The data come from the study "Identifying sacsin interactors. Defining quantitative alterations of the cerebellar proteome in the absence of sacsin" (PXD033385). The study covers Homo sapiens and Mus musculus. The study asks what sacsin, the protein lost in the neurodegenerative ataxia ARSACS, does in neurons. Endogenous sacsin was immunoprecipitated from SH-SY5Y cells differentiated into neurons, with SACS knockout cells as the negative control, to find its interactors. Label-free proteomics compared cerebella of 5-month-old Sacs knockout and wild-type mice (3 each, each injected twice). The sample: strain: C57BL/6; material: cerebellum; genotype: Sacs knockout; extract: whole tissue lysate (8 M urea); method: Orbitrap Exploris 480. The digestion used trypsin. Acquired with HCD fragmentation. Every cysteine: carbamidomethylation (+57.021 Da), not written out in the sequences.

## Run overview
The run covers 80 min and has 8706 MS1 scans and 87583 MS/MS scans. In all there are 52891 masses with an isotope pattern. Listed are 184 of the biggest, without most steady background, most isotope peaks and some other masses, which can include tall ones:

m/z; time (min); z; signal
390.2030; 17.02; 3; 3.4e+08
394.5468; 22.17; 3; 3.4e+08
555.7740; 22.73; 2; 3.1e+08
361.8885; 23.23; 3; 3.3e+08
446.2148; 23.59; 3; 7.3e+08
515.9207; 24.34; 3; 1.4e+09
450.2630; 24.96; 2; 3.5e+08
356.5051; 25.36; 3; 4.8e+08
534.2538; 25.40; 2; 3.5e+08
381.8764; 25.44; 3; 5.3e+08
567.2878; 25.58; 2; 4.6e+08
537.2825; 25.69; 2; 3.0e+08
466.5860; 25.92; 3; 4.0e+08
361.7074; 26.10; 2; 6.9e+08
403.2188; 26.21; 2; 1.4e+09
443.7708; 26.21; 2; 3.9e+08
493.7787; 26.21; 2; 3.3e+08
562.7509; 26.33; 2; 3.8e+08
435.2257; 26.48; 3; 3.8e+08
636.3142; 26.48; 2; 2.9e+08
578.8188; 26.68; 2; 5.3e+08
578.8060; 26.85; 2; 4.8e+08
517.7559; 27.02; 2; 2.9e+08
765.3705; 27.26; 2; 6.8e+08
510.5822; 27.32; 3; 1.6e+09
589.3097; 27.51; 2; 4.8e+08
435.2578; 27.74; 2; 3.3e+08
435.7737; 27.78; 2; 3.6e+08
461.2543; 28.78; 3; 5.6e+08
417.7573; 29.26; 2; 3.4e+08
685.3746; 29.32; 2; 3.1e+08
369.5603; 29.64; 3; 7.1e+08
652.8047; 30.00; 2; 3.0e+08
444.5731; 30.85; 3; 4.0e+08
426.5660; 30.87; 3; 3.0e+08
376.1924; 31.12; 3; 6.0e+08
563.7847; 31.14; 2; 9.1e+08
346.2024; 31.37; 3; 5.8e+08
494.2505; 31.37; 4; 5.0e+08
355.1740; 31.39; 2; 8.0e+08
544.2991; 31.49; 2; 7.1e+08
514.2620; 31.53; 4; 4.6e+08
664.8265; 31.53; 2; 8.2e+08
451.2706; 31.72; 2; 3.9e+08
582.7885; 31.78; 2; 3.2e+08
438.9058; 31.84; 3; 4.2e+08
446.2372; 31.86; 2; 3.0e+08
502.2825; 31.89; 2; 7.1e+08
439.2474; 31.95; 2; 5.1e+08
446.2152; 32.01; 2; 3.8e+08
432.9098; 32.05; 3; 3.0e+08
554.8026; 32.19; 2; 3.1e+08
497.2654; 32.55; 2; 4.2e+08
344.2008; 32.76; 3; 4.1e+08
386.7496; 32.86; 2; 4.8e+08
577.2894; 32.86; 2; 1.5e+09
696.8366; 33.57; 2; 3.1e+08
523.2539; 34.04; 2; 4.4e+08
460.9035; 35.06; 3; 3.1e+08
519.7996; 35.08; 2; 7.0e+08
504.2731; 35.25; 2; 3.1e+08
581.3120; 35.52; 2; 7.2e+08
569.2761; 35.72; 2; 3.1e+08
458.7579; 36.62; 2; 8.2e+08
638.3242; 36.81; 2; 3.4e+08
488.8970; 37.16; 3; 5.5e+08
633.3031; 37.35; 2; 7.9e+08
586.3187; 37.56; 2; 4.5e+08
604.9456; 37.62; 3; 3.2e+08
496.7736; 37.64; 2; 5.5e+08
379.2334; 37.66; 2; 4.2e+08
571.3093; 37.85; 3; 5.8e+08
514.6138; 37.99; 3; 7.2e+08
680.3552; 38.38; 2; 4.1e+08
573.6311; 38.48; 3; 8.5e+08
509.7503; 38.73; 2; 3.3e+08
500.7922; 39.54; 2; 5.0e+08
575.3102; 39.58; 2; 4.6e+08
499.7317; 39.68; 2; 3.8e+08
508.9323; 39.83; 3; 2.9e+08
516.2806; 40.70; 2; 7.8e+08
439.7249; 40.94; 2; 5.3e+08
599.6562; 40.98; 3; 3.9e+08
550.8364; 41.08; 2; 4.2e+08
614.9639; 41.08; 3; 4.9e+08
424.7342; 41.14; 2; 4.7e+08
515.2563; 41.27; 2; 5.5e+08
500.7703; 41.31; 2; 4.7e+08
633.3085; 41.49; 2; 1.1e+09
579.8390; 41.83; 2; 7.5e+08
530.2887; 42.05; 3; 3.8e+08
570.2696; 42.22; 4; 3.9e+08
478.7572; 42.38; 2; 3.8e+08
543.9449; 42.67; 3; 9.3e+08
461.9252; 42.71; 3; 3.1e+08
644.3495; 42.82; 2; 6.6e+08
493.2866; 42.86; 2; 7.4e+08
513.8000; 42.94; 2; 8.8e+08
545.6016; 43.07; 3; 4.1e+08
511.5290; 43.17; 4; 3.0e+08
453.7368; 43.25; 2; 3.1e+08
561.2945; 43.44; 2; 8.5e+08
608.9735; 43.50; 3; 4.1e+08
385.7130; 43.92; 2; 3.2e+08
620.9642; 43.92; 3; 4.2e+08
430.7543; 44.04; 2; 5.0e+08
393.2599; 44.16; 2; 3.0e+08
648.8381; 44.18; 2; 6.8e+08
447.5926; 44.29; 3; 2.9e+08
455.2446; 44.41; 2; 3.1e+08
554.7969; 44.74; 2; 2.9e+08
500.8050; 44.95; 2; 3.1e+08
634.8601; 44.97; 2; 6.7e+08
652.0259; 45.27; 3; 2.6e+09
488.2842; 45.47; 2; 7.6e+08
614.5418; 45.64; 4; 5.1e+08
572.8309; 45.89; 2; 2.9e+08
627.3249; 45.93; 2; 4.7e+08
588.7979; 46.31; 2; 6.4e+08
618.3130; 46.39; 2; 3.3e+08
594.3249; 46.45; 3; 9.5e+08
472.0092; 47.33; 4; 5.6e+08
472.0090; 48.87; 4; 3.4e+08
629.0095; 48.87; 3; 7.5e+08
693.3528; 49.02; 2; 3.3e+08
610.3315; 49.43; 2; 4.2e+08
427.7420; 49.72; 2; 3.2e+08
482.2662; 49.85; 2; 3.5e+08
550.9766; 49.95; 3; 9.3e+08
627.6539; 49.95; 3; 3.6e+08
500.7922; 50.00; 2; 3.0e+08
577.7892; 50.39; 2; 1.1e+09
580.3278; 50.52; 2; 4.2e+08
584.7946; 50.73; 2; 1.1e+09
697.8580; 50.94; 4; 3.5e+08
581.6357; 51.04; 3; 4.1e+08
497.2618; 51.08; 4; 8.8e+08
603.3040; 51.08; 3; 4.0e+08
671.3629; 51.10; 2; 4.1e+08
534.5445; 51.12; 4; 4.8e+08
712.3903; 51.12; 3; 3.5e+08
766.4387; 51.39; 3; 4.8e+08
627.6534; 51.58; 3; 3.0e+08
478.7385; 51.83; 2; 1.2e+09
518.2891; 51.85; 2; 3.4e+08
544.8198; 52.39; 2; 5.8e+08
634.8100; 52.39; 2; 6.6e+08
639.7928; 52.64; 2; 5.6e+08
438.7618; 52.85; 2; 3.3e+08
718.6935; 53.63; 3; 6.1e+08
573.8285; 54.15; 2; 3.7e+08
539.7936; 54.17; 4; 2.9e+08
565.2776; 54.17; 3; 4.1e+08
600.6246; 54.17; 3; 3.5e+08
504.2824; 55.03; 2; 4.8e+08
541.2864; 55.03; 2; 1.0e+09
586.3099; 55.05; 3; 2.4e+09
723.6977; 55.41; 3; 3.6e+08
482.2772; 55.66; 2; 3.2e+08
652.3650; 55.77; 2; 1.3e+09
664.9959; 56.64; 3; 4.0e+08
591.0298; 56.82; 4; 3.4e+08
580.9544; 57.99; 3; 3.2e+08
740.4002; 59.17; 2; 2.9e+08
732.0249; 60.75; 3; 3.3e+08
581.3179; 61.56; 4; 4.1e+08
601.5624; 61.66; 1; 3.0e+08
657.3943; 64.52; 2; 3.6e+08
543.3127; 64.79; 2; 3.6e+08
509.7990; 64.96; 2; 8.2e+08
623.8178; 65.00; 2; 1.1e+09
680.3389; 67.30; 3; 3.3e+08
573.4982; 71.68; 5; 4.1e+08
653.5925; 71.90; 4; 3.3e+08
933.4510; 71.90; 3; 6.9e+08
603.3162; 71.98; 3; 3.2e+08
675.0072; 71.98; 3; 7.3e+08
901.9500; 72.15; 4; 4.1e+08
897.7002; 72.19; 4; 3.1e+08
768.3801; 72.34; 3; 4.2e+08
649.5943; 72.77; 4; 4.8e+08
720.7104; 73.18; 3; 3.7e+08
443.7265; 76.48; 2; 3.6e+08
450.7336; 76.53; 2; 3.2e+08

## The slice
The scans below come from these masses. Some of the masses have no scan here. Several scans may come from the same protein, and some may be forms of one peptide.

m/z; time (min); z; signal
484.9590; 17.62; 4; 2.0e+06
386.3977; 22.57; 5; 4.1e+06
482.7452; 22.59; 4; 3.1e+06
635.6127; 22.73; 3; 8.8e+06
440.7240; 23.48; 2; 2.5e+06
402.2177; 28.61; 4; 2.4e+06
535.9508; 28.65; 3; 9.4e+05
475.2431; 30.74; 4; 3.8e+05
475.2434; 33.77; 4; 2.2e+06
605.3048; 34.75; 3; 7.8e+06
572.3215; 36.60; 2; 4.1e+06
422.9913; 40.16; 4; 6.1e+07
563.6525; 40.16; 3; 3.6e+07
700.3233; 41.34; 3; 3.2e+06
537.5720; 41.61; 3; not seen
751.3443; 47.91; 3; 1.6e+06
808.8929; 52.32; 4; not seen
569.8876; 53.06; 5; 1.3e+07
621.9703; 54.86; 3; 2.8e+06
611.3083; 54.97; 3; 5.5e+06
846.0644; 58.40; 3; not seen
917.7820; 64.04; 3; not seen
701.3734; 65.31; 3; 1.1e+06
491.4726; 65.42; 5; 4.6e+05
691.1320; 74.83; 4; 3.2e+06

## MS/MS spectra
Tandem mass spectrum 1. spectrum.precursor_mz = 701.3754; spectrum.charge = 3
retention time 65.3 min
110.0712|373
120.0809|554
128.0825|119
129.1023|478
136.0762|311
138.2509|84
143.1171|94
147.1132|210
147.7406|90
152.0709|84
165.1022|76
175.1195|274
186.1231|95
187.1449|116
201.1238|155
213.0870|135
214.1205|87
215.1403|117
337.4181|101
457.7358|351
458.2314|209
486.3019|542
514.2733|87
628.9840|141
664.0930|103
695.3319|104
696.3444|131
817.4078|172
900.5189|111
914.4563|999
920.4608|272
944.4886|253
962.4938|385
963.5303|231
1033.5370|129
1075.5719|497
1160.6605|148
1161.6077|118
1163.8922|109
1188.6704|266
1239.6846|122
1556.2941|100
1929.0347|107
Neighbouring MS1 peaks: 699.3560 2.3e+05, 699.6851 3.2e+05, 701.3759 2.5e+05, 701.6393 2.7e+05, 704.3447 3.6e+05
Top hit: EVLRESFTLLPDTDPLTR
Estimated probability: 90%
Fragment ions: immonium F at 120.0809, y(1) at 175.1195, y(3)-H2O++ at 186.1231, int(TL-CO) at 187.1449, a(2) at 201.1238, int(PD) at 213.0870, int(TL) at 215.1403, y(8)++ at 457.7358, y(4) at 486.3019, y(9)++ at 514.2733, y(7) at 817.4078, y(8) at 914.4563, b(8)-H2O at 944.4886, b(8) at 962.4938, b(9) at 1075.5719, a(10) at 1160.6605, b(10) at 1188.6704

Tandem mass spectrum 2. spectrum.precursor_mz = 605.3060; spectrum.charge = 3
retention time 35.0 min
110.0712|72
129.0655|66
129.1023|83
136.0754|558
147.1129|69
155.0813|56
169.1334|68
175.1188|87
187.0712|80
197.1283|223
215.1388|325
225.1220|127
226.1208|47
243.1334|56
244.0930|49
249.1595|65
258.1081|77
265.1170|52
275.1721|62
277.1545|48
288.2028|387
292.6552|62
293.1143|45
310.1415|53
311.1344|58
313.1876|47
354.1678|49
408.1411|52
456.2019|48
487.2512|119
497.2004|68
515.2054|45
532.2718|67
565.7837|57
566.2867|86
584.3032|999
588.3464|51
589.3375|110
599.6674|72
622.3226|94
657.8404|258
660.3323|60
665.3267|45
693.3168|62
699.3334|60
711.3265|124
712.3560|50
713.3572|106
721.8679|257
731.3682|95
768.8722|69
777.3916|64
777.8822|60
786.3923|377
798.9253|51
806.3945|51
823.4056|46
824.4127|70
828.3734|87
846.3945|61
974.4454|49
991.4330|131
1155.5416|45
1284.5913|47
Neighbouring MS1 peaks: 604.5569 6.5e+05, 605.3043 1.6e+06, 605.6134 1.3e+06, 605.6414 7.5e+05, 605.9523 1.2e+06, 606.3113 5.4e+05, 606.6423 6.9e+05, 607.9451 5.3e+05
Top hit: ELEQAIRGADAQEDLR
Estimated probability: 99%
Fragment ions: y(1) at 175.1188, a(2) at 215.1388, b(2)-H2O at 225.1220, b(2) at 243.1334, int(GAD) at 244.0930, int(ADA) at 258.1081, y(2) at 288.2028, int(QAI) at 313.1876, b(3)-H2O at 354.1678, y(4) at 532.2718, y(10)++ at 565.7837, y(11)++ at 622.3226, y(12)++ at 657.8404, y(5) at 660.3323, y(6)-H2O at 713.3572, y(13)++ at 721.8679, y(6) at 731.3682, y(14)-H2O++ at 777.3916, y(14)-NH3++ at 777.8822, y(14)++ at 786.3923, y(7) at 846.3945, y(9) at 974.4454

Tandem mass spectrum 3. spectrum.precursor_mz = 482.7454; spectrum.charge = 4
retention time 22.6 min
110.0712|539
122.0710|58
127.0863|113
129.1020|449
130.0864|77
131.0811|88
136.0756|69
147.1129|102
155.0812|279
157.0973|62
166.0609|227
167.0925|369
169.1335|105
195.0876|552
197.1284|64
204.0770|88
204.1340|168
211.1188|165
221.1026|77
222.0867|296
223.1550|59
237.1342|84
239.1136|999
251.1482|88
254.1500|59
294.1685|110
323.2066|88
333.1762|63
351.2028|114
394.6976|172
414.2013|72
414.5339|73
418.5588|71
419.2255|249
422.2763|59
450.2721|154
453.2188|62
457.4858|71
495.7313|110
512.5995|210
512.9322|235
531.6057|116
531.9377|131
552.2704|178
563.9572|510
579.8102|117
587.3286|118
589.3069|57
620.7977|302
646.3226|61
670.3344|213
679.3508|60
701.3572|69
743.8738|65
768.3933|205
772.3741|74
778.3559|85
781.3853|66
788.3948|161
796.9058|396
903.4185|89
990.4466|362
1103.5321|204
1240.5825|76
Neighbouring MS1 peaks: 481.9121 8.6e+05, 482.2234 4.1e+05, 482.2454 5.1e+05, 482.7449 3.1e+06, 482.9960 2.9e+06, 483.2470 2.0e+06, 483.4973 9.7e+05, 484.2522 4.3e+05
Top hit: THPGPVVHLSDSPRDEGK
Estimated probability: 99%
Fragment ions: immonium H at 110.0712, int(PG-CO) at 127.0863, y(1)-H2O at 129.1020, y(1)-NH3 at 130.0864, y(1) at 147.1129, int(PG) at 155.0812, y(3)++ at 167.0925, int(PV-CO) at 169.1335, int(PV) at 197.1284, y(2) at 204.1340, a(2) at 211.1188, b(2)-H2O at 221.1026, int(HL-CO) at 223.1550, int(VH) at 237.1342, b(2) at 239.1136, int(HL) at 251.1482, int(GPV) at 254.1500, y(3) at 333.1762, int(PGPV) at 351.2028, y(7)++ at 394.6976, y(11)+++ at 414.2013, y(11)+++ M+1 at 414.5339, int(PGPVV) at 450.2721, y(17)++++ at 457.4858, y(9)++ at 495.7313, y(14)+++ at 512.5995, y(14)+++ M+1 at 512.9322, y(15)+++ at 531.6057, y(15)+++ M+1 at 531.9377, y(10)++ at 552.2704, y(16)+++ at 563.9572, int(PGPVVH) at 587.3286, b(6) at 589.3069, y(11)++ at 620.7977, y(12)++ at 670.3344, y(6) at 701.3572, y(14)++ at 768.3933, y(7) at 788.3948, y(15)++ at 796.9058, y(8) at 903.4185, y(9) at 990.4466, y(10) at 1103.5321, y(11) at 1240.5825

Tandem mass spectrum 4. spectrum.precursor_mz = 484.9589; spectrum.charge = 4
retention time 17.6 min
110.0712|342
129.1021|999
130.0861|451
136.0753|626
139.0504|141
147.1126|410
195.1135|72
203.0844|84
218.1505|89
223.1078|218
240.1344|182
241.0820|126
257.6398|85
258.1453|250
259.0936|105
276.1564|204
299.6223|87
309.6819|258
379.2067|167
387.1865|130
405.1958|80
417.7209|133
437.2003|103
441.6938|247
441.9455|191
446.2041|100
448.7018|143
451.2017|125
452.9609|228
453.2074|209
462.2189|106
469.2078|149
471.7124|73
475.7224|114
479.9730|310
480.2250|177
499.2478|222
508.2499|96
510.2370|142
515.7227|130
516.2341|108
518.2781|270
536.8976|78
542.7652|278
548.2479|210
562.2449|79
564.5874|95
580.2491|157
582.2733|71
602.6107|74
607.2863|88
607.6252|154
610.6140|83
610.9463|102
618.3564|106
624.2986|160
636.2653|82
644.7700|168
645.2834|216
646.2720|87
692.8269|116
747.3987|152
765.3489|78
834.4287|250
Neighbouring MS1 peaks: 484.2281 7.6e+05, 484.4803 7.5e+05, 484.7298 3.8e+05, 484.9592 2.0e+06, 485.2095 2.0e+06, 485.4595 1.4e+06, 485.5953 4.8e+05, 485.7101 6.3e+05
Top hit: M(ox)M(ox)NGSHYSYSESRVEK
Estimated probability: 99%
Fragment ions: immonium H at 110.0712, y(1)-H2O at 129.1021, y(1)-NH3 at 130.0861, immonium Y at 136.0753, y(1) at 147.1126, y(2)-H2O at 258.1453, y(2) at 276.1564, y(5)++ at 309.6819, y(7)++ at 417.7209, y(11)+++ at 462.2189, y(8)++ at 499.2478, y(13)+++ at 510.2370, y(9)++ at 542.7652, y(14)+++ at 548.2479, y(5) at 618.3564, y(10)++ at 624.2986, prec+++ at 646.2720, y(11)++ at 692.8269, y(6) at 747.3987, y(7) at 834.4287

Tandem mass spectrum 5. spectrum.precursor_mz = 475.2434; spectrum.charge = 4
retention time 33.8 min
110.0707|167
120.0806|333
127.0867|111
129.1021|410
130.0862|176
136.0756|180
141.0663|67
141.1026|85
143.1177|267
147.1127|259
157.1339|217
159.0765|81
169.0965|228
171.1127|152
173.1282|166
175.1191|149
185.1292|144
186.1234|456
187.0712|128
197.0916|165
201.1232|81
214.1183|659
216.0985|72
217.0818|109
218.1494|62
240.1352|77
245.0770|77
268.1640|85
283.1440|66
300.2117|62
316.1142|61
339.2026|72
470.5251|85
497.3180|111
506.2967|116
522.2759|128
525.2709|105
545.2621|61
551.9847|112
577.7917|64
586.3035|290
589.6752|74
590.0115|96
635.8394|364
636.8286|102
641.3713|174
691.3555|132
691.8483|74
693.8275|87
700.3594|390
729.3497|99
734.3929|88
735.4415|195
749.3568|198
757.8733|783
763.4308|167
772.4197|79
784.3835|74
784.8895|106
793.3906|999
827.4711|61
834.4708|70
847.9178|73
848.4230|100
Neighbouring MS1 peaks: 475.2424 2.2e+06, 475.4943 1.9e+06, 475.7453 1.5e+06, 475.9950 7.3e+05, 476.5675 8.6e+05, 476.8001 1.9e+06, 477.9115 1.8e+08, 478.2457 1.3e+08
Top hit: VNVADEVQRS(fo)MGSPRPK
Estimated probability: 85%
Fragment ions: y(1)-H2O at 129.1021, y(1)-NH3 at 130.0862, int(VA-CO) at 143.1177, y(1) at 147.1127, int(AD-CO) at 159.0765, int(VA) at 171.1127, a(2) at 186.1234, int(AD) at 187.0712, b(2)-NH3 at 197.0916, b(2) at 214.1183, int(DE-CO) at 217.0818, int(DE) at 245.0770, int(ADE) at 316.1142, y(4) at 497.3180, y(9)++ at 522.2759, y(10)-NH3++ at 577.7917, y(10)++ at 586.3035, y(11)++ at 635.8394, y(6) at 641.3713, y(12)-H2O++ at 691.3555, y(12)-NH3++ at 691.8483, y(12)++ at 700.3594, y(13)-NH3++ at 749.3568, y(13)++ at 757.8733, y(7) at 772.4197, y(14)-H2O++ at 784.3835, y(14)-H2O++ M+1 at 784.8895, y(14)++ at 793.3906

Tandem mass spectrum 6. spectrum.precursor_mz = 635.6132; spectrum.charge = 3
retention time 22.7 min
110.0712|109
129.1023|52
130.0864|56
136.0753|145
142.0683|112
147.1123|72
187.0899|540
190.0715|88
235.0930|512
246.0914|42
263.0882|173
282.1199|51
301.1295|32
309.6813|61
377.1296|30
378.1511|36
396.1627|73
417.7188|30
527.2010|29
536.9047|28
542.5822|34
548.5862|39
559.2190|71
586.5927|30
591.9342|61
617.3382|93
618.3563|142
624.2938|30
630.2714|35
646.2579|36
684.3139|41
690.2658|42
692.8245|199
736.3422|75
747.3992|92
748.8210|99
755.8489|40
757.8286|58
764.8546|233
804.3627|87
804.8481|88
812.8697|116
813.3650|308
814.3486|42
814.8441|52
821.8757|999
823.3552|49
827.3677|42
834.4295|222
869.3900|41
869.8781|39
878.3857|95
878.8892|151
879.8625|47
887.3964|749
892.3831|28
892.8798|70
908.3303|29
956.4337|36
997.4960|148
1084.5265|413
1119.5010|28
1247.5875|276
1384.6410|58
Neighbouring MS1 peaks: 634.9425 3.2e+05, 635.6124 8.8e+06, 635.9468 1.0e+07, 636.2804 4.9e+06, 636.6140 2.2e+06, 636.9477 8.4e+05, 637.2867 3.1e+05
Against scan 4, this peptide measures about 31.99 Da lighter. The peaks in common include that scan's y(1), y(5), y(5)++, y(6), y(7), y(7)++, y(10)++ and y(11)++.
Top hit: MMNGSHYSYSESRVEK
Estimated probability: 99%
Fragment ions: immonium H at 110.0712, y(1)-H2O at 129.1023, y(1)-NH3 at 130.0864, immonium Y at 136.0753, y(1) at 147.1123, a(2) at 235.0930, int(MN) at 246.0914, b(2) at 263.0882, int(GSH) at 282.1199, int(HY) at 301.1295, y(5)++ at 309.6813, b(3) at 377.1296, int(NGSH) at 396.1627, y(7)++ at 417.7188, b(9)-H2O++ at 527.2010, y(15)+++ at 591.9342, y(5) at 618.3563, y(10)++ at 624.2938, y(11)-NH3++ at 684.3139, y(11)++ at 692.8245, y(12)++ at 736.3422, y(6) at 747.3992, y(13)-H2O++ at 755.8489, y(13)++ at 764.8546, y(14)-H2O++ at 812.8697, y(14)-NH3++ at 813.3650, y(14)++ at 821.8757, y(7) at 834.4295, y(15)-H2O++ at 878.3857, y(15)-NH3++ at 878.8892, b(15)++ at 879.8625, y(15)++ at 887.3964, b(8) at 908.3303, y(8) at 997.4960, y(9) at 1084.5265, y(10) at 1247.5875, y(11) at 1384.6410

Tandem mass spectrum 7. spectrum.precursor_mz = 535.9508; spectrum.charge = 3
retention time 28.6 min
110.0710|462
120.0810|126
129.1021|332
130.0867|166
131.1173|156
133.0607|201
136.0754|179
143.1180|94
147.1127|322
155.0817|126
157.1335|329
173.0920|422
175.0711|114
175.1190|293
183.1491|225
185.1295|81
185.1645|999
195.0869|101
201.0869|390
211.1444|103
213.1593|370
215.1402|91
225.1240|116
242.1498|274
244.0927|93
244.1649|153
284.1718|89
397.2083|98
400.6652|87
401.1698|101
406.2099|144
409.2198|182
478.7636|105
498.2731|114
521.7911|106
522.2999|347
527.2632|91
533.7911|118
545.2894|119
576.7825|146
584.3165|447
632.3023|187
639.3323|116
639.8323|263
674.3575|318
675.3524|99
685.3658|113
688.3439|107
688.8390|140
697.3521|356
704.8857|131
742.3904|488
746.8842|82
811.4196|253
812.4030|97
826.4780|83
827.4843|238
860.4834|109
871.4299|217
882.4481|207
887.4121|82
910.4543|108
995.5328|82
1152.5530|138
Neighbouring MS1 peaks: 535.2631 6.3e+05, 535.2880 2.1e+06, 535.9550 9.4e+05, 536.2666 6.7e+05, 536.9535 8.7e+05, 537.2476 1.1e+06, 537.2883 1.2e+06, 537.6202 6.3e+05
Top hit: LVLQNGAHEVFNHK
Estimated probability: 90%
Fragment ions: immonium H at 110.0710, immonium F at 120.0810, y(1)-H2O at 129.1021, y(1)-NH3 at 130.0867, y(1) at 147.1127, a(2) at 185.1645, b(2) at 213.1593, y(2) at 284.1718, y(4) at 545.2894, y(10)++ at 576.7825, y(11)-NH3++ at 632.3023, y(12)-H2O++ at 688.3439, y(12)-NH3++ at 688.8390, y(12)++ at 697.3521, y(13)++ at 746.8842, y(7) at 910.4543, y(10) at 1152.5530

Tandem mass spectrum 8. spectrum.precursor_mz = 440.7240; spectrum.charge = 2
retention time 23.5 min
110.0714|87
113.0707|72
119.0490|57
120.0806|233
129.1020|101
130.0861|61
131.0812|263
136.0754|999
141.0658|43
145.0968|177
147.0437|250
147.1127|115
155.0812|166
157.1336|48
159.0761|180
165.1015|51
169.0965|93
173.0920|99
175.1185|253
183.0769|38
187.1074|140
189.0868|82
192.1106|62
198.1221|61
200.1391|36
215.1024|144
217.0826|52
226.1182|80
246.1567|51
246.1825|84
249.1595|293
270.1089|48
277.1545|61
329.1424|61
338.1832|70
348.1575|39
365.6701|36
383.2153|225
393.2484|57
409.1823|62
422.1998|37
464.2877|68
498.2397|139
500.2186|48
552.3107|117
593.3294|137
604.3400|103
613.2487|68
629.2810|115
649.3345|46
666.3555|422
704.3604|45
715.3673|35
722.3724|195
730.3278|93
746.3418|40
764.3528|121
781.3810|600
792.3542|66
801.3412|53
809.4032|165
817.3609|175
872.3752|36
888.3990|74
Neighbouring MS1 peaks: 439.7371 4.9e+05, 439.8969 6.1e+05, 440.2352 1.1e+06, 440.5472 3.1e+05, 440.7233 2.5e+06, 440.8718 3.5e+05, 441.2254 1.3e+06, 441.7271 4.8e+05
Top hit: ASEEAFVK
Estimated probability: 99%
Fragment ions: immonium F at 120.0806, y(1)-H2O at 129.1020, y(1)-NH3 at 130.0861, a(2) at 131.0812, b(2)-H2O at 141.0658, y(1) at 147.1127, b(2) at 159.0761, y(2) at 246.1825, b(3)-H2O at 270.1089, int(EAF) at 348.1575, y(3) at 393.2484, y(4) at 464.2877, y(5) at 593.3294, y(6)-H2O at 704.3604, y(6) at 722.3724, y(7) at 809.4032

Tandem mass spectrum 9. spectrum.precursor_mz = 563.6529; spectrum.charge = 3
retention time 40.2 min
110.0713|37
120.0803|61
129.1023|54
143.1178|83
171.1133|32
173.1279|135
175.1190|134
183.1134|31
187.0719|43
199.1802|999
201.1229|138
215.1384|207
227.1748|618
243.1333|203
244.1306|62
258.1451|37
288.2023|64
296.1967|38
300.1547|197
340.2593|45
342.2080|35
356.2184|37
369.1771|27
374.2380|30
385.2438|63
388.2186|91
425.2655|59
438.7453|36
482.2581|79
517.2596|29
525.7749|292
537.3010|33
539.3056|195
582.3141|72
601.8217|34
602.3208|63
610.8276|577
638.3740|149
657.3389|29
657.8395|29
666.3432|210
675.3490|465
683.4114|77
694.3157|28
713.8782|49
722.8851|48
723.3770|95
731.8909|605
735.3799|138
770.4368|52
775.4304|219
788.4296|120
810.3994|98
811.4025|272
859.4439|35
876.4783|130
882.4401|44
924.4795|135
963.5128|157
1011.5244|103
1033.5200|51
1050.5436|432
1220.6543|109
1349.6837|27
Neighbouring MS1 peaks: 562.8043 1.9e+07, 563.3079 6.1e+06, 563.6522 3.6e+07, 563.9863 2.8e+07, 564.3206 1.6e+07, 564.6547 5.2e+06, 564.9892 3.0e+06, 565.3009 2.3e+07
Top hit: LLLEGISSTHVNHLR
Estimated probability: 99%
Fragment ions: immonium H at 110.0713, int(GI-CO) at 143.1178, int(GI) at 171.1133, int(IS-CO) at 173.1279, y(1) at 175.1190, int(IS-H2O) at 183.1134, int(EG) at 187.0719, a(2) at 199.1802, int(IS) at 201.1229, int(LE-CO) at 215.1384, b(2) at 227.1748, int(LE) at 243.1333, int(GIS) at 258.1451, y(2) at 288.2023, int(LEG) at 300.1547, b(3) at 340.2593, int(LLE) at 356.2184, y(6)++ at 388.2186, y(3) at 425.2655, y(7)++ at 438.7453, y(8)++ at 482.2581, y(9)-NH3++ at 517.2596, y(9)++ at 525.7749, y(4) at 539.3056, y(10)++ at 582.3141, y(11)-H2O++ at 601.8217, y(11)-NH3++ at 602.3208, y(11)++ at 610.8276, y(5) at 638.3740, y(12)-H2O++ at 666.3432, y(12)++ at 675.3490, y(13)-H2O++ at 722.8851, y(13)-NH3++ at 723.3770, y(13)++ at 731.8909, y(6) at 775.4304, y(14)++ at 788.4296, y(7)-NH3 at 859.4439, y(7) at 876.4783, y(8) at 963.5128, y(9)-NH3 at 1033.5200, y(9) at 1050.5436, y(11) at 1220.6543, y(12) at 1349.6837

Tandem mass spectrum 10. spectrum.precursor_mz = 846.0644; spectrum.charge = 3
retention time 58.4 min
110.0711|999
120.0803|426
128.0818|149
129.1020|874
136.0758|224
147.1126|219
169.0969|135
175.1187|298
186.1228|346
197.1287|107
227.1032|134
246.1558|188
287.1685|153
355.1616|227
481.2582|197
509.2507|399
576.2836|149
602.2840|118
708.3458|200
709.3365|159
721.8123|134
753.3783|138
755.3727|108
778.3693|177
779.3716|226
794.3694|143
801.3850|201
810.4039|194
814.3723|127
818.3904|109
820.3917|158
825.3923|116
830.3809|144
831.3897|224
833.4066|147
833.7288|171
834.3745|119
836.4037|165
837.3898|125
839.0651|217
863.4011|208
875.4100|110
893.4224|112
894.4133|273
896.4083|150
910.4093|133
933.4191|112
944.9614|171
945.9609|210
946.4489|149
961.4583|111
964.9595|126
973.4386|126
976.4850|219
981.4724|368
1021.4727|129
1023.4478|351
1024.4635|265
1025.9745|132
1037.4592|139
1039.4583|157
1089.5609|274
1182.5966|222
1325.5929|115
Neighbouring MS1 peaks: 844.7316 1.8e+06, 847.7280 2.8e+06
Top hit: KKMAQQ(deam)M(ox)LDLEEQLEEEEAAR
Estimated probability: 10%
Other candidates: KKM(ox)AQ(deam)QMLDLEEQLEEEEAAR - 10%; KKMAQ(deam)QM(ox)LDLEEQLEEEEAAR - 10%
Positional isomers that this scan does not fully resolve.
Fragment ions under the best match: b(2)++ at 129.1020, y(1) at 175.1187, y(2) at 246.1558, y(10)++ at 602.2840, y(14)++ at 837.3898, b(7) at 863.4011, y(8) at 946.4489, b(8) at 976.4850, b(16)++ at 981.4724, b(17)-NH3++ at 1037.4592, y(17)++ at 1039.4583

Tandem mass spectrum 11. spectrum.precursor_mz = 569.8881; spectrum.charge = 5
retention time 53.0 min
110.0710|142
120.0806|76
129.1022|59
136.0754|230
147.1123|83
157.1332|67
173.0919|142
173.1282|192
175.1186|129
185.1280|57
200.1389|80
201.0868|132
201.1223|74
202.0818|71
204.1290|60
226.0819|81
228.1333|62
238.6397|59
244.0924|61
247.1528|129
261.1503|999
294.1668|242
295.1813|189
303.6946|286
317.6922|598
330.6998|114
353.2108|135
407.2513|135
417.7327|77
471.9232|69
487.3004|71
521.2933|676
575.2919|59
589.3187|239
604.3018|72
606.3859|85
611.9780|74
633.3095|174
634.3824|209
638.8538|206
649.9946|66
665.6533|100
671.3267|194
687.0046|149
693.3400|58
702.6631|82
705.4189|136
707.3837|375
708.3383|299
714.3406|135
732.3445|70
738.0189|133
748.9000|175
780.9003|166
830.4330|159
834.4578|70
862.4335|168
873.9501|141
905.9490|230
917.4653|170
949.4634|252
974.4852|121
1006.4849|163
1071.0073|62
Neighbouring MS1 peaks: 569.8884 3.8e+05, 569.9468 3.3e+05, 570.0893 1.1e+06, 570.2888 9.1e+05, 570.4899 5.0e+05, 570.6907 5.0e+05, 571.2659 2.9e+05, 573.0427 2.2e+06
Top hit: RHLNLAENSSYM(ox)HVYRELEQAIR
Estimated probability: 99%
Fragment ions: immonium H at 110.0710, immonium Y at 136.0754, int(LA-CO) at 157.1332, int(AE-CO) at 173.0919, y(1) at 175.1186, int(LA) at 185.1280, int(LN-CO) at 200.1389, int(AE) at 201.0868, int(NS) at 202.0818, b(3)++ at 204.1290, int(EN-H2O) at 226.0819, int(LN) at 228.1333, int(EN) at 244.0924, b(4)++ at 261.1503, b(2) at 294.1668, b(5)++ at 317.6922, b(6)++ at 353.2108, b(3) at 407.2513, b(7)++ at 417.7327, y(11)+++ at 471.9232, y(4) at 487.3004, b(4) at 521.2933, y(13)+++ at 575.2919, y(9)++ at 589.3187, y(14)+++ at 604.3018, a(5) at 606.3859, y(15)+++ at 633.3095, b(5) at 634.3824, y(10)++ at 638.8538, y(16)+++ at 671.3267, b(6) at 705.4189, y(11)++ at 707.3837, y(17)+++ at 714.3406, y(18)+++ at 738.0189, y(12)-CH4SO++ at 748.9000, y(12)++ at 780.9003, y(13)-CH4SO++ at 830.4330, b(7) at 834.4578, y(13)++ at 862.4335, y(14)-CH4SO++ at 873.9501, y(14)++ at 905.9490, y(15)-CH4SO++ at 917.4653, y(15)++ at 949.4634, y(16)-CH4SO++ at 974.4852, y(16)++ at 1006.4849, y(17)++ at 1071.0073

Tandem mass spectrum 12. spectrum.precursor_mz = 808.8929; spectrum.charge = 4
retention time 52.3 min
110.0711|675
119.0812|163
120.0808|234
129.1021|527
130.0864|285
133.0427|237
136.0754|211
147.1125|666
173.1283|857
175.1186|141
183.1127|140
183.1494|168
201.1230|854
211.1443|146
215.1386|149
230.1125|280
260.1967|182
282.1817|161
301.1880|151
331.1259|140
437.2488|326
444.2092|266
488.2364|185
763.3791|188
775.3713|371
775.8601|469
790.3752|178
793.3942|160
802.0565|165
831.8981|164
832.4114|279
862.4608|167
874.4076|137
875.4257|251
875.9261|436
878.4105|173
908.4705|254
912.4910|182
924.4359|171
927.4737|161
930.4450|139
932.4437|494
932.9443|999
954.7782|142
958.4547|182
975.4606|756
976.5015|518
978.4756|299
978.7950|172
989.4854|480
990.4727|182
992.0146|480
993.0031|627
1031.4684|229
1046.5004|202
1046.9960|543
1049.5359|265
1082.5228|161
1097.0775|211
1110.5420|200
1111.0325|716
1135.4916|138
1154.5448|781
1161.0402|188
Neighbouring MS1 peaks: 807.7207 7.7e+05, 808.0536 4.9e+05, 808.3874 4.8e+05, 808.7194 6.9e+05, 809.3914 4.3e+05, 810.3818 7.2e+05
Top hit: VTVAGLAGKDPVQCSRDVMICPDTSLEDAK
Estimated probability: 90%
Fragment ions: y(1)-H2O at 129.1021, y(1)-NH3 at 130.0864, immonium C(cam) at 133.0427, y(1) at 147.1125, a(2) at 173.1283, b(2)-H2O at 183.1127, b(2) at 201.1230, b(3)-H2O at 282.1817, y(4)-H2O at 444.2092, y(9)++ at 488.2364, y(7) at 763.3791, y(23)+++ at 874.4076, y(15)++ at 875.4257, y(15)++ M+1 at 875.9261, y(8) at 878.4105, b(18)++ at 927.4737, y(26)+++ at 954.7782, y(9)-NH3 at 958.4547, y(9) at 975.4606, y(27)+++ at 978.4756, b(19)++ at 993.0031, b(20)++ at 1049.5359, y(10) at 1135.4916, y(20)++ at 1161.0402

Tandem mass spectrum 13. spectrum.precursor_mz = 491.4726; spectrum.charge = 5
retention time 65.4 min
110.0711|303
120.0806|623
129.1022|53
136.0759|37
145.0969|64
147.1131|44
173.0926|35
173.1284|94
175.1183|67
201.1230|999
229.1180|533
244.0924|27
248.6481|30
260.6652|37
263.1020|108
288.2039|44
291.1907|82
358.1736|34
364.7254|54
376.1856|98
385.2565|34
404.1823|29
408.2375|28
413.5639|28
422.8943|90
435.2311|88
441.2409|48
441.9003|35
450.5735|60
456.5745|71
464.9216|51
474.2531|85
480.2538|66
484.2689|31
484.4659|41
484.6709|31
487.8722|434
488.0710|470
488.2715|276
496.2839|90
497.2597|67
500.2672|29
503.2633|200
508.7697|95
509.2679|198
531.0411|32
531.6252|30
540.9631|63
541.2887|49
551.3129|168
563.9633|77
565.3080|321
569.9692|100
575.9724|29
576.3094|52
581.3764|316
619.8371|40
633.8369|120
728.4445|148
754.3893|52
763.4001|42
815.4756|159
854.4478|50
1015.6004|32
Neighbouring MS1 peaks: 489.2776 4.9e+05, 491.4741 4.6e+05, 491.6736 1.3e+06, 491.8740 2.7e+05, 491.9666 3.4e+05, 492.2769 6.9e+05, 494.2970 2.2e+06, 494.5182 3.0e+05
Top hit: RLGAAERDFIHTASLSFLT(-h2o)PLR
Estimated probability: 85%
Fragment ions: immonium H at 110.0711, immonium F at 120.0806, int(TA-CO) at 145.0969, int(TA) at 173.0926, int(SL-CO) at 173.1284, y(1) at 175.1183, int(SL) at 201.1230, int(DF) at 263.1020, y(2) at 288.2039, y(5)++ at 291.1907, y(6)++ at 364.7254, int(DFI) at 376.1856, y(3) at 385.2565, y(7)++ at 408.2375, b(11)+++ at 422.8943, b(8)++ at 435.2311, b(12)+++ at 456.5745, b(13)+++ at 480.2538, prec-H2O^5 at 487.8722, prec-NH3^5 at 488.0710, prec-NH3^5 M+1 at 488.2715, b(9)++ at 508.7697, b(14)+++ at 509.2679, b(10)++ at 565.3080, b(16)+++ at 575.9724, b(16)+++ M+1 at 576.3094, y(5) at 581.3764, b(11)++ at 633.8369, y(6) at 728.4445, b(14)-H2O++ at 754.3893, b(14)++ at 763.4001, y(7) at 815.4756, b(16)-H2O++ at 854.4478, y(9) at 1015.6004

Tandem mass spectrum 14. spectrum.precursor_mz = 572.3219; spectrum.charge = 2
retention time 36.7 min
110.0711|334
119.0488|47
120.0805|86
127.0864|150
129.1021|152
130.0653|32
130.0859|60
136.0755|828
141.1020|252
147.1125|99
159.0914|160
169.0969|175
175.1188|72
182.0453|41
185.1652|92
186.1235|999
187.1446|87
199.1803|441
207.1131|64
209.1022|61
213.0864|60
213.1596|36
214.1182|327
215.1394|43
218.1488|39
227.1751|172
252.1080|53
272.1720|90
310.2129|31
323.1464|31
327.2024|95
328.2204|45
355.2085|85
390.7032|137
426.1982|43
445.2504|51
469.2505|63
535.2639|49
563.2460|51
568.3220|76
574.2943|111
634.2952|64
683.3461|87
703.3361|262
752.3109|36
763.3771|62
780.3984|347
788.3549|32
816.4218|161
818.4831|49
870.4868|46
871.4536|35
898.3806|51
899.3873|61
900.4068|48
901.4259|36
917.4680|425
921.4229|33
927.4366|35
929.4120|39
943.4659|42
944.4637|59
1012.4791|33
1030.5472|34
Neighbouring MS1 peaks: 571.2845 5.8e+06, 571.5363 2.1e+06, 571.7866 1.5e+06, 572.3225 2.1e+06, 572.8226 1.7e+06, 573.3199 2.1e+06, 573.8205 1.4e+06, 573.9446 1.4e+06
Top hit: LLTLEEAQAR
Estimated probability: 99%
Fragment ions: y(1) at 175.1188, a(2) at 199.1803, b(2) at 227.1751, b(3)-H2O at 310.2129, b(3) at 328.2204, y(4) at 445.2504, y(5) at 574.2943, y(6) at 703.3361, y(7) at 816.4218, y(8) at 917.4680, y(9) at 1030.5472
Probably mixed in: NVIIWGNHSSTQYPDVNHAK, 4+, precursor 570.78. Ions: y(1) at 147.1125, b(2) at 214.1182, y(2) at 218.1488, b(3) at 327.2024, y(3) at 355.2085, y(4) at 469.2505, y(5) at 568.3220, y(6) at 683.3461, y(7) at 780.3984, y(8) at 943.4659

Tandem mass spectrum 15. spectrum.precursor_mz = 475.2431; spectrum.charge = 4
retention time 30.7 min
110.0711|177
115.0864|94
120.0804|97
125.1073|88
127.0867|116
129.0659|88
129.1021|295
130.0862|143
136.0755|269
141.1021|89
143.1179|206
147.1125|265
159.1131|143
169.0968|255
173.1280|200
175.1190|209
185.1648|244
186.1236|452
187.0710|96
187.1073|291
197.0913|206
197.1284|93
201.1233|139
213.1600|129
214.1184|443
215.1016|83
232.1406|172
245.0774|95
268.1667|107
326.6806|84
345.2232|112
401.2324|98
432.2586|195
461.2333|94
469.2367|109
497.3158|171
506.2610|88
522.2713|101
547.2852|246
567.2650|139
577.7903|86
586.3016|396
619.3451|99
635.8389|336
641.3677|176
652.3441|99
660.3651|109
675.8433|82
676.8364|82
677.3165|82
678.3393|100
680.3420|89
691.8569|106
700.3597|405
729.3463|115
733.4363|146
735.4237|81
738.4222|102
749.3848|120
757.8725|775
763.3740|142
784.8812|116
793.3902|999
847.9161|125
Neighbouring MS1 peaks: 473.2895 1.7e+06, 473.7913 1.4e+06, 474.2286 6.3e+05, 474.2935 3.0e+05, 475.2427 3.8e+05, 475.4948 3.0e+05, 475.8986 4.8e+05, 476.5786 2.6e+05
Same precursor as scan 5, but 3 min earlier. Shared peaks include that scan's y(4), y(6), y(9)++, y(10)++, y(11)++, y(12)++, y(13)++ and y(14)++.
Top hit: VNVADEVQRS(fo)MGSPRPK
Estimated probability: 80%
Other candidates: VNVADEVQRSMGS(fo)PRPK - 5%
Positional isomers that this scan does not fully resolve.
Fragment ions under the best match: y(1)-H2O at 129.1021, y(1)-NH3 at 130.0862, y(1) at 147.1125, a(2) at 186.1236, int(AD) at 187.0710, b(2)-NH3 at 197.0913, b(2) at 214.1184, int(DE) at 245.0774, y(4) at 497.3158, b(9)++ at 506.2610, y(9)++ at 522.2713, y(10)-NH3++ at 577.7903, y(10)++ at 586.3016, y(11)++ at 635.8389, y(6) at 641.3677, y(12)-NH3++ at 691.8569, y(12)++ at 700.3597, y(13)++ at 757.8725, y(14)-NH3++ at 784.8812, y(14)++ at 793.3902

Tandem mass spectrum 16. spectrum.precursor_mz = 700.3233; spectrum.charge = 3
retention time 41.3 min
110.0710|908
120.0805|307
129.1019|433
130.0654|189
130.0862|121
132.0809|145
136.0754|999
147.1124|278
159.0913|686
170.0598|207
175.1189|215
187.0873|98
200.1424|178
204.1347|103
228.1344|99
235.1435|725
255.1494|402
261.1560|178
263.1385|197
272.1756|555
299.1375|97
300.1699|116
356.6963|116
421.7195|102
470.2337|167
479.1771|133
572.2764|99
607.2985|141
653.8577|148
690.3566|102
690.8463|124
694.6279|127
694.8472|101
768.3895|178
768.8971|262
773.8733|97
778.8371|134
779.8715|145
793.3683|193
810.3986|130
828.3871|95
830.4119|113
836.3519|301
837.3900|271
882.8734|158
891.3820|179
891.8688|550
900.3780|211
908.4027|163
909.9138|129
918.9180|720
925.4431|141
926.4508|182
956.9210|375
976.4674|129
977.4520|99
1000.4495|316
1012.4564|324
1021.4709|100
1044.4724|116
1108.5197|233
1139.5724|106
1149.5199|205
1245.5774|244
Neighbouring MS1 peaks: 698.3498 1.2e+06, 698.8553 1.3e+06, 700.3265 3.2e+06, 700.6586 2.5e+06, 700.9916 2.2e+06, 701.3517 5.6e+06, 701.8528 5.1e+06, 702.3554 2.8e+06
Top hit: VYYDEAIHSIDWHHEGK
Estimated probability: 99%
Fragment ions: immonium H at 110.0710, y(1)-H2O at 129.1019, y(1)-NH3 at 130.0862, immonium Y at 136.0754, y(1) at 147.1124, immonium W at 159.0913, y(2) at 204.1347, a(2) at 235.1435, b(2) at 263.1385, y(4) at 470.2337, int(YDEA) at 479.1771, y(5) at 607.2985, y(13)++ at 779.8715, y(6) at 793.3683, y(14)-H2O++ at 828.3871, y(14)++ at 837.3900, y(7)-NH3 at 891.3820, y(7) at 908.4027, y(15)-H2O++ at 909.9138, y(15)++ at 918.9180, y(16)++ at 1000.4495, y(8) at 1021.4709, y(9) at 1108.5197, y(10) at 1245.5774

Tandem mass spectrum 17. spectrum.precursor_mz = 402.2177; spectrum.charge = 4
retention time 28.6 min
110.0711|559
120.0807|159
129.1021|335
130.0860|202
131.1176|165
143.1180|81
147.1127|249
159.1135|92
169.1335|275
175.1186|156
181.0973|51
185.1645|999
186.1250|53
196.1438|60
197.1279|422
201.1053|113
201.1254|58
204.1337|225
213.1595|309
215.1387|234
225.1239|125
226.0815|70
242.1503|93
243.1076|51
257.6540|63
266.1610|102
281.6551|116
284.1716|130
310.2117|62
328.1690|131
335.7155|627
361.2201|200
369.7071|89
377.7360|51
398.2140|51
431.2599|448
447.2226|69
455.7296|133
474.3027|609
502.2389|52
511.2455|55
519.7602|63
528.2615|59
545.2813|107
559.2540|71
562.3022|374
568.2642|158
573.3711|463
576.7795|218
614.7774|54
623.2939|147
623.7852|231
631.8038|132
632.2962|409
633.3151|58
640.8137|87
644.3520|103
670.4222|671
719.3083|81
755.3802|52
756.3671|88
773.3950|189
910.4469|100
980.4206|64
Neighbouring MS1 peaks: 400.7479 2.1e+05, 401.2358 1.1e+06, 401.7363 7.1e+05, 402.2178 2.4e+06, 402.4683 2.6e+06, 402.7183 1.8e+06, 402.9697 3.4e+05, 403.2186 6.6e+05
Same neutral mass as scan 7, in a different charge state and at about the same time. Recurring here: scan 7's b(2), y(1), y(2), y(4), y(7) and y(10)++.
Top hit: LVLQNGAHEVFNHK
Estimated probability: 99%
Fragment ions: immonium H at 110.0711, immonium F at 120.0807, y(1)-H2O at 129.1021, y(1)-NH3 at 130.0860, y(1) at 147.1127, a(2) at 185.1645, b(2) at 213.1595, int(NGA) at 243.1076, y(2)-H2O at 266.1610, y(2) at 284.1716, y(3) at 398.2140, y(7)++ at 455.7296, y(9)-NH3++ at 511.2455, y(9)++ at 519.7602, y(4)-NH3 at 528.2615, y(4) at 545.2813, y(10)-NH3++ at 568.2642, y(10)++ at 576.7795, y(11)-H2O++ at 631.8038, y(11)-NH3++ at 632.2962, y(11)++ at 640.8137, y(5) at 644.3520, y(6)-H2O at 755.3802, y(6)-NH3 at 756.3671, y(6) at 773.3950, y(7) at 910.4469
Probably mixed in: MPVIVSR, 2+, precursor 401.24. Ions: y(1) at 175.1186, b(3) at 328.1690, y(3) at 361.2201, y(4) at 474.3027, y(5) at 573.3711, y(6) at 670.4222

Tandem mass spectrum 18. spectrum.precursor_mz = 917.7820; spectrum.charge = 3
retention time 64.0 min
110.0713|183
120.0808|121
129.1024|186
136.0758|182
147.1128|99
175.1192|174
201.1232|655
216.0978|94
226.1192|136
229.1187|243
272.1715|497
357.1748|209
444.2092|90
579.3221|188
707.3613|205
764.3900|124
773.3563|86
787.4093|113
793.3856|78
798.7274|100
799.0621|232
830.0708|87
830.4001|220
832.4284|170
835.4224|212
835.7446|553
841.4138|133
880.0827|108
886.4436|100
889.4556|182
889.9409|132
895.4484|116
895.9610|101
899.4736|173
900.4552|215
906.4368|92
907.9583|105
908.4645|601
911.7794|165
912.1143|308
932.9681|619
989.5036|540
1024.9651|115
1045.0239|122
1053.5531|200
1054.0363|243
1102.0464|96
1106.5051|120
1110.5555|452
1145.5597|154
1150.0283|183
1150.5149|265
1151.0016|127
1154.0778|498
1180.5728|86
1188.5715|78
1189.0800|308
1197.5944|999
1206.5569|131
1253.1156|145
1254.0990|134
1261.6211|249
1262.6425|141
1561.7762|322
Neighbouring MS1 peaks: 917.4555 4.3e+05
Top hit: DLQSSNQLSNHISSLFREDQIYR with an M+1 precursor
Estimated probability: 90%
Fragment ions: immonium H at 110.0713, immonium F at 120.0808, immonium Y at 136.0758, y(1) at 175.1192, a(2) at 201.1232, int(QS) at 216.0978, b(2) at 229.1187, b(3) at 357.1748, b(4) at 444.2092, y(4) at 579.3221, y(11)++ at 707.3613, y(20)+++ at 798.7274, y(20)+++ M+1 at 799.0621, y(13)++ at 832.4284, y(21)+++ at 841.4138, y(14)++ at 889.4556, prec-NH3+++ at 911.7794, prec-NH3+++ M+1 at 912.1143, y(15)++ at 932.9681, y(16)++ at 989.5036, y(17)-NH3++ at 1045.0239, y(17)++ at 1053.5531, y(18)-NH3++ at 1102.0464, y(18)++ at 1110.5555, y(19)-NH3++ at 1145.5597, y(19)++ at 1154.0778, y(20)-H2O++ at 1188.5715, y(20)-NH3++ at 1189.0800, y(20)++ at 1197.5944, b(11)-H2O at 1206.5569, y(21)-NH3++ at 1253.1156, y(21)++ at 1261.6211

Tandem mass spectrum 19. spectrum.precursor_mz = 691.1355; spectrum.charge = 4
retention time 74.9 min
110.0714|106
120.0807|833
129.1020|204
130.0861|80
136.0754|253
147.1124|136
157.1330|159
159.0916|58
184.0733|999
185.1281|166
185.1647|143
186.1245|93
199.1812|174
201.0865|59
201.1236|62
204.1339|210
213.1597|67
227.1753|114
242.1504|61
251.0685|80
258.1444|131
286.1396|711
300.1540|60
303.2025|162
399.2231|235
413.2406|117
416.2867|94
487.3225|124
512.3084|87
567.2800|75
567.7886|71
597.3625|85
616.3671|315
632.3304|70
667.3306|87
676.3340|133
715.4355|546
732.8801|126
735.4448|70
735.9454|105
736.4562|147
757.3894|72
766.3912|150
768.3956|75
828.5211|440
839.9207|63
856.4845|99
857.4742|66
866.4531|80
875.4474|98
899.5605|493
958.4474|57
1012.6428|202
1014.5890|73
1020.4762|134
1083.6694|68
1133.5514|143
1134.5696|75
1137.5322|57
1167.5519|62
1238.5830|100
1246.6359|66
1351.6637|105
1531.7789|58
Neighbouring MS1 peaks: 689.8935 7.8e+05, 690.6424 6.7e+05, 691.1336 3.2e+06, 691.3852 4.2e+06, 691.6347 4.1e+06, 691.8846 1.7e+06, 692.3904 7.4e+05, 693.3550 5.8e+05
Top hit: DGLILTSRGPGTSFEFALAIVEALVGK
Estimated probability: 99%
Fragment ions: immonium F at 120.0807, y(1)-H2O at 129.1020, y(1)-NH3 at 130.0861, y(1) at 147.1124, int(AL-CO) at 157.1330, int(AL) at 185.1281, int(IV-CO) at 185.1647, y(2)-H2O at 186.1245, int(LI-CO) at 199.1812, int(EA) at 201.0865, y(2) at 204.1339, int(IV) at 213.1597, int(LI) at 227.1753, a(3) at 258.1444, b(3) at 286.1396, int(VEA) at 300.1540, y(3) at 303.2025, b(4) at 399.2231, int(AIVE) at 413.2406, y(4) at 416.2867, y(5) at 487.3225, b(5) at 512.3084, y(6) at 616.3671, y(7) at 715.4355, b(15)-H2O++ at 757.3894, b(15)++ at 766.3912, y(8) at 828.5211, b(16)++ at 839.9207, b(8) at 856.4845, b(17)++ at 875.4474, y(9) at 899.5605, y(10) at 1012.6428, y(11) at 1083.6694, b(15) at 1531.7789

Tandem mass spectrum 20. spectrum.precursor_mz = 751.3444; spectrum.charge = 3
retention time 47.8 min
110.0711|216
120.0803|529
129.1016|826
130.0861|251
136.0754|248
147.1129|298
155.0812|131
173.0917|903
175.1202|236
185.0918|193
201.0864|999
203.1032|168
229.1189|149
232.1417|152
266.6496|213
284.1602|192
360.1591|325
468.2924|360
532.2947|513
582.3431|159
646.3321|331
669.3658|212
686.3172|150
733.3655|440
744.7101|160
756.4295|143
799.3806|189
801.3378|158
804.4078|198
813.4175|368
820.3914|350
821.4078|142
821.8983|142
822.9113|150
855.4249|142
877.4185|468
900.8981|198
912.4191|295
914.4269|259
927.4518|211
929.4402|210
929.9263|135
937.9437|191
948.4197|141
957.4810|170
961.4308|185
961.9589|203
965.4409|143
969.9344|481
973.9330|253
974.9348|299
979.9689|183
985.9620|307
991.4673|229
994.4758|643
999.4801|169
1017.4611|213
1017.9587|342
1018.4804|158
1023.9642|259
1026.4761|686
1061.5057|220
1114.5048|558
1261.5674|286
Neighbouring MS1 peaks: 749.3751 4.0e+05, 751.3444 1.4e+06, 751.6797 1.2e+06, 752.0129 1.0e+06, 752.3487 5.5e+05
Top hit: AELDDLRGEDFNGSSNPLM(ox)R
Estimated probability: 99%
Fragment ions: immonium F at 120.0803, a(2) at 173.0917, y(1) at 175.1202, b(2) at 201.0864, int(LD) at 229.1189, y(4)++ at 266.6496, y(4)-CH4SO at 468.2924, y(4) at 532.2947, y(5) at 646.3321, y(6)-CH4SO at 669.3658, y(6) at 733.3655, b(7) at 813.4175, y(7) at 820.3914, y(8) at 877.4185, b(17)-NH3++ at 900.8981, y(16)++ at 912.4191, y(17)-NH3++ at 961.4308, y(17)++ at 969.9344, y(9) at 991.4673, y(18)-CH4SO++ at 994.4758, b(9) at 999.4801, y(18)-H2O++ at 1017.4611, y(18)-NH3++ at 1017.9587, y(18)++ at 1026.4761, b(10) at 1114.5048, b(11) at 1261.5674

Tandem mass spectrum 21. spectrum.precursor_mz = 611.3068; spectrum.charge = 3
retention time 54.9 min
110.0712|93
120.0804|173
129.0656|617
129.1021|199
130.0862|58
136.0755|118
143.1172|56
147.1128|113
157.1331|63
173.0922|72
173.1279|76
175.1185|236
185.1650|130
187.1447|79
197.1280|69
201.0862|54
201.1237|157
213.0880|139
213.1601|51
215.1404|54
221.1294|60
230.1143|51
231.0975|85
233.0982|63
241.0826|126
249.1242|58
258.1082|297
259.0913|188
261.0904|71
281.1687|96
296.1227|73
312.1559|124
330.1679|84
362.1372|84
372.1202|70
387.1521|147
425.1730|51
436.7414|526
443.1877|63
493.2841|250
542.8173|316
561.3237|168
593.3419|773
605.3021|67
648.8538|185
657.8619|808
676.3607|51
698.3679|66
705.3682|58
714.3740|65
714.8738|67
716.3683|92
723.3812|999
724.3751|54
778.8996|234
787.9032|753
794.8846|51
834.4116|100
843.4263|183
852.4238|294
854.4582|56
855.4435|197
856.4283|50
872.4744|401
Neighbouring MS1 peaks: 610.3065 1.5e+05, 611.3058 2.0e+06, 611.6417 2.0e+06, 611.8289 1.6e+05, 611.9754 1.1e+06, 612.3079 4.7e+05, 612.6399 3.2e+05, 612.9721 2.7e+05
Top hit: GAEEMETVIPVDVMRR
Estimated probability: 99%
Fragment ions: b(2) at 129.0656, int(AE-CO) at 173.0922, int(TV-CO) at 173.1279, y(1) at 175.1185, int(VI-CO) at 185.1650, int(PV) at 197.1280, int(AE) at 201.0862, int(TV) at 201.1237, int(ET-H2O) at 213.0880, int(VI) at 213.1601, a(3) at 230.1143, int(ET) at 231.0975, int(EE-H2O) at 241.0826, b(3) at 258.1082, int(EE) at 259.0913, int(EM) at 261.0904, y(4)++ at 281.1687, int(PVD) at 312.1559, y(5)-NH3++ at 330.1679, int(MET) at 362.1372, b(4) at 387.1521, y(7)++ at 436.7414, y(8)++ at 493.2841, y(9)++ at 542.8173, y(4) at 561.3237, y(10)++ at 593.3419, prec-H2O+++ at 605.3021, y(11)-H2O++ at 648.8538, y(11)++ at 657.8619, y(5) at 676.3607, int(PVDVMR) at 698.3679, y(12)-H2O++ at 714.3740, y(12)-NH3++ at 714.8738, y(12)++ at 723.3812, y(13)-H2O++ at 778.8996, y(13)++ at 787.9032, y(14)-H2O++ at 843.4263, y(14)++ at 852.4238, y(7)-H2O at 854.4582, y(7)-NH3 at 855.4435, y(7) at 872.4744

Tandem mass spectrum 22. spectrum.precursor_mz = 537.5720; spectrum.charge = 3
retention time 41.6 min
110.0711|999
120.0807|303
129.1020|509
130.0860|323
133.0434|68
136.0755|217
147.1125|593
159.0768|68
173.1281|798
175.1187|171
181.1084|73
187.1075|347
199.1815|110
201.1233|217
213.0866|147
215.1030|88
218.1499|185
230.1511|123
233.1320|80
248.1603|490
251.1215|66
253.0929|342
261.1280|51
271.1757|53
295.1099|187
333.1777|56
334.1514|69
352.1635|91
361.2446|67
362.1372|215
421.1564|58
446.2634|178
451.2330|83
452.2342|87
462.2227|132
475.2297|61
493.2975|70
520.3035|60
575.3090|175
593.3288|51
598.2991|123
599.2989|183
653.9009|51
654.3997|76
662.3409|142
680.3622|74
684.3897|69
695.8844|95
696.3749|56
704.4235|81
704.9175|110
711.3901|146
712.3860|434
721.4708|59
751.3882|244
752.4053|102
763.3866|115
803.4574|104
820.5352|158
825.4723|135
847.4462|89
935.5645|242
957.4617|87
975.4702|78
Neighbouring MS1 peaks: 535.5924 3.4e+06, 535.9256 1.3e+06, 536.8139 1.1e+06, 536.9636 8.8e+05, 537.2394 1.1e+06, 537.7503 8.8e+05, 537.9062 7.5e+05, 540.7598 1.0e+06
Top hit: DVM(ox)ICPDTSLEDAK with an M+1 precursor
Estimated probability: 99%
Fragment ions: y(1)-H2O at 129.1020, y(1)-NH3 at 130.0860, immonium C(cam) at 133.0434, y(1) at 147.1125, a(2) at 187.1075, y(2)-NH3 at 201.1233, b(2) at 215.1030, y(2) at 218.1499, y(3) at 333.1777, b(3) at 362.1372, int(M(ox)IC) at 421.1564, y(4) at 462.2227, b(4) at 475.2297, y(5) at 575.3090, y(6) at 662.3409, y(7) at 763.3866, y(9)-H2O at 957.4617, y(9) at 975.4702

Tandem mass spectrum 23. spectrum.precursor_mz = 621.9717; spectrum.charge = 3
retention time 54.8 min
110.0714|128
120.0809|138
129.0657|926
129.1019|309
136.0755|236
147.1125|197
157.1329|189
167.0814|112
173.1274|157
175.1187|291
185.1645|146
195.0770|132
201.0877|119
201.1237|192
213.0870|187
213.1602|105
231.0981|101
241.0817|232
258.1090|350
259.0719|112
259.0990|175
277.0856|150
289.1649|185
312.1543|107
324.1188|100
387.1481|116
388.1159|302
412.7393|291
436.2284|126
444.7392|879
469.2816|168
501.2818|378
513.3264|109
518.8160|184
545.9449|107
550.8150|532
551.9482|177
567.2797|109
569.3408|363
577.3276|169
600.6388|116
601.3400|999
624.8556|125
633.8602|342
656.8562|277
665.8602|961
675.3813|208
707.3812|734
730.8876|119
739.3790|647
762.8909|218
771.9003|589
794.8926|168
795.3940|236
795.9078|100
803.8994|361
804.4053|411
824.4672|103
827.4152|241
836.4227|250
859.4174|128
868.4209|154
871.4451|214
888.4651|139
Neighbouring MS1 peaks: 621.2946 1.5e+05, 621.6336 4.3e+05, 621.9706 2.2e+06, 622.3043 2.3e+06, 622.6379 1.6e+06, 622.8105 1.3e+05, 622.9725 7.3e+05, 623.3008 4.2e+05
Relative to scan 21, the neutral mass is about 31.99 Da heavier. Recurring here: that scan's b(2), b(3), b(4) and y(1). Moved by the same mass, divided by the ion's charge: scan 21's y(12)++ to 739.3790, y(13)++ to 803.8994, y(14)++ to 868.4209.
Top hit: GAEEM(ox)ETVIPVDVM(ox)RR
Estimated probability: 99%
Fragment ions: b(2) at 129.0657, int(TV-CO) at 173.1274, y(1) at 175.1187, int(VI-CO) at 185.1645, int(AE) at 201.0877, int(TV) at 201.1237, int(ET-H2O) at 213.0870, int(VI) at 213.1602, int(ET) at 231.0981, b(3) at 258.1090, int(EM(ox)-H2O) at 259.0719, int(EM(ox)) at 277.0856, y(4)++ at 289.1649, int(PVD) at 312.1543, b(4) at 387.1481, y(7)-CH4SO++ at 412.7393, y(7)-NH3++ at 436.2284, y(7)++ at 444.7392, y(8)-CH4SO++ at 469.2816, y(8)++ at 501.2818, y(4)-CH4SO at 513.3264, y(9)-CH4SO++ at 518.8160, y(9)++ at 550.8150, y(10)-CH4SO++ at 569.3408, y(4) at 577.3276, prec-CH4SO+++ at 600.6388, y(10)++ at 601.3400, y(11)-CH4SO++ at 633.8602, y(11)-H2O++ at 656.8562, y(11)++ at 665.8602, y(12)-CH4SO++ at 707.3812, y(12)++ at 739.3790, y(13)-CH4SO++ at 771.9003, y(13)-H2O++ at 794.8926, y(13)-H2O++ M+1 at 795.3940, y(13)++ at 803.8994, y(13)++ M+1 at 804.4053, y(7)-CH4SO at 824.4672, y(14)-CH4SO++ at 836.4227, y(14)-H2O++ at 859.4174, y(14)++ at 868.4209, y(7)-NH3 at 871.4451, y(7) at 888.4651

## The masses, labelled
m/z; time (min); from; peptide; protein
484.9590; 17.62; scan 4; M(ox)M(ox)NGSHYSYSESRVEK; Park7
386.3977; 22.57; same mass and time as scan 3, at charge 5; THPGPVVHLSDSPRDEGK; Stxbp5l
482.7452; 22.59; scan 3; THPGPVVHLSDSPRDEGK; Stxbp5l
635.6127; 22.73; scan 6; MMNGSHYSYSESRVEK; Park7
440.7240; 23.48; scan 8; ASEEAFVK; Cltb
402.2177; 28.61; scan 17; LVLQNGAHEVFNHK; Cryz
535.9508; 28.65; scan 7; LVLQNGAHEVFNHK; Cryz
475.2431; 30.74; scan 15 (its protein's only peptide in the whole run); VNVADEVQRS(fo)MGSPRPK (site uncertain); ADD2 (rests on one peptide)
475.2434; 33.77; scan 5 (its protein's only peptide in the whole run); VNVADEVQRS(fo)MGSPRPK; ADD2 (rests on one peptide)
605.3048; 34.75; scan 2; ELEQAIRGADAQEDLR; Pacsin1
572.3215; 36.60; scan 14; LLTLEEAQAR; Arhgap32 (or a close relative)
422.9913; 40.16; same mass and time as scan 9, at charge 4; LLLEGISSTHVNHLR; Sh3glb2
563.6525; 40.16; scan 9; LLLEGISSTHVNHLR; Sh3glb2
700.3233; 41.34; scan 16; VYYDEAIHSIDWHHEGK; Stxbp5l
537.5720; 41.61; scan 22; DVM(ox)ICPDTSLEDAK with an M+1 precursor; Park7
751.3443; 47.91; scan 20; AELDDLRGEDFNGSSNPLM(ox)R; Mtcl3
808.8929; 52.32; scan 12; VTVAGLAGKDPVQCSRDVMICPDTSLEDAK; Park7
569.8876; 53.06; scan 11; RHLNLAENSSYM(ox)HVYRELEQAIR; Pacsin1
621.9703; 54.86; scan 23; GAEEM(ox)ETVIPVDVM(ox)RR; Park7
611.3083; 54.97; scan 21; GAEEMETVIPVDVMRR; Park7
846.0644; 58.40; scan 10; KKMAQQ(deam)M(ox)LDLEEQLEEEEAAR (only a guess); Myh11, if the peptide is right
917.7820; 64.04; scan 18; DLQSSNQLSNHISSLFREDQIYR with an M+1 precursor; -
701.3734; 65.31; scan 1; EVLRESFTLLPDTDPLTR; Jmy
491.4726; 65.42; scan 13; RLGAAERDFIHTASLSFLT(-h2o)PLR; Sh3glb2
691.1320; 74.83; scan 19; DGLILTSRGPGTSFEFALAIVEALVGK; Park7

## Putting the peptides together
- Scans 2 and 11: 2 peptides of Protein kinase C and casein kinase substrate in neurons protein 1 (Pacsin1, Q61644). These scans cover residues 251-282 of its 441 residues.
- Scans 3 and 16: 2 peptides of Syntaxin-binding protein 5-like (Stxbp5l, Q5DQR4). These scans cover residues 205-222 and 246-262 of its 1185 residues.
- Scans 4, 6, 12, 19, 21, 22 and 23: 5 peptides of Parkinson disease protein 7 homolog (Park7, Q99LX0). These scans cover residues 13-28, 33-62 and 133-175 of its 189 residues.
- Scans 9 and 13: 2 peptides of Endophilin-B2 (Sh3glb2, Q8R3V5). These scans cover residues 124-145 and 237-251 of its 400 residues.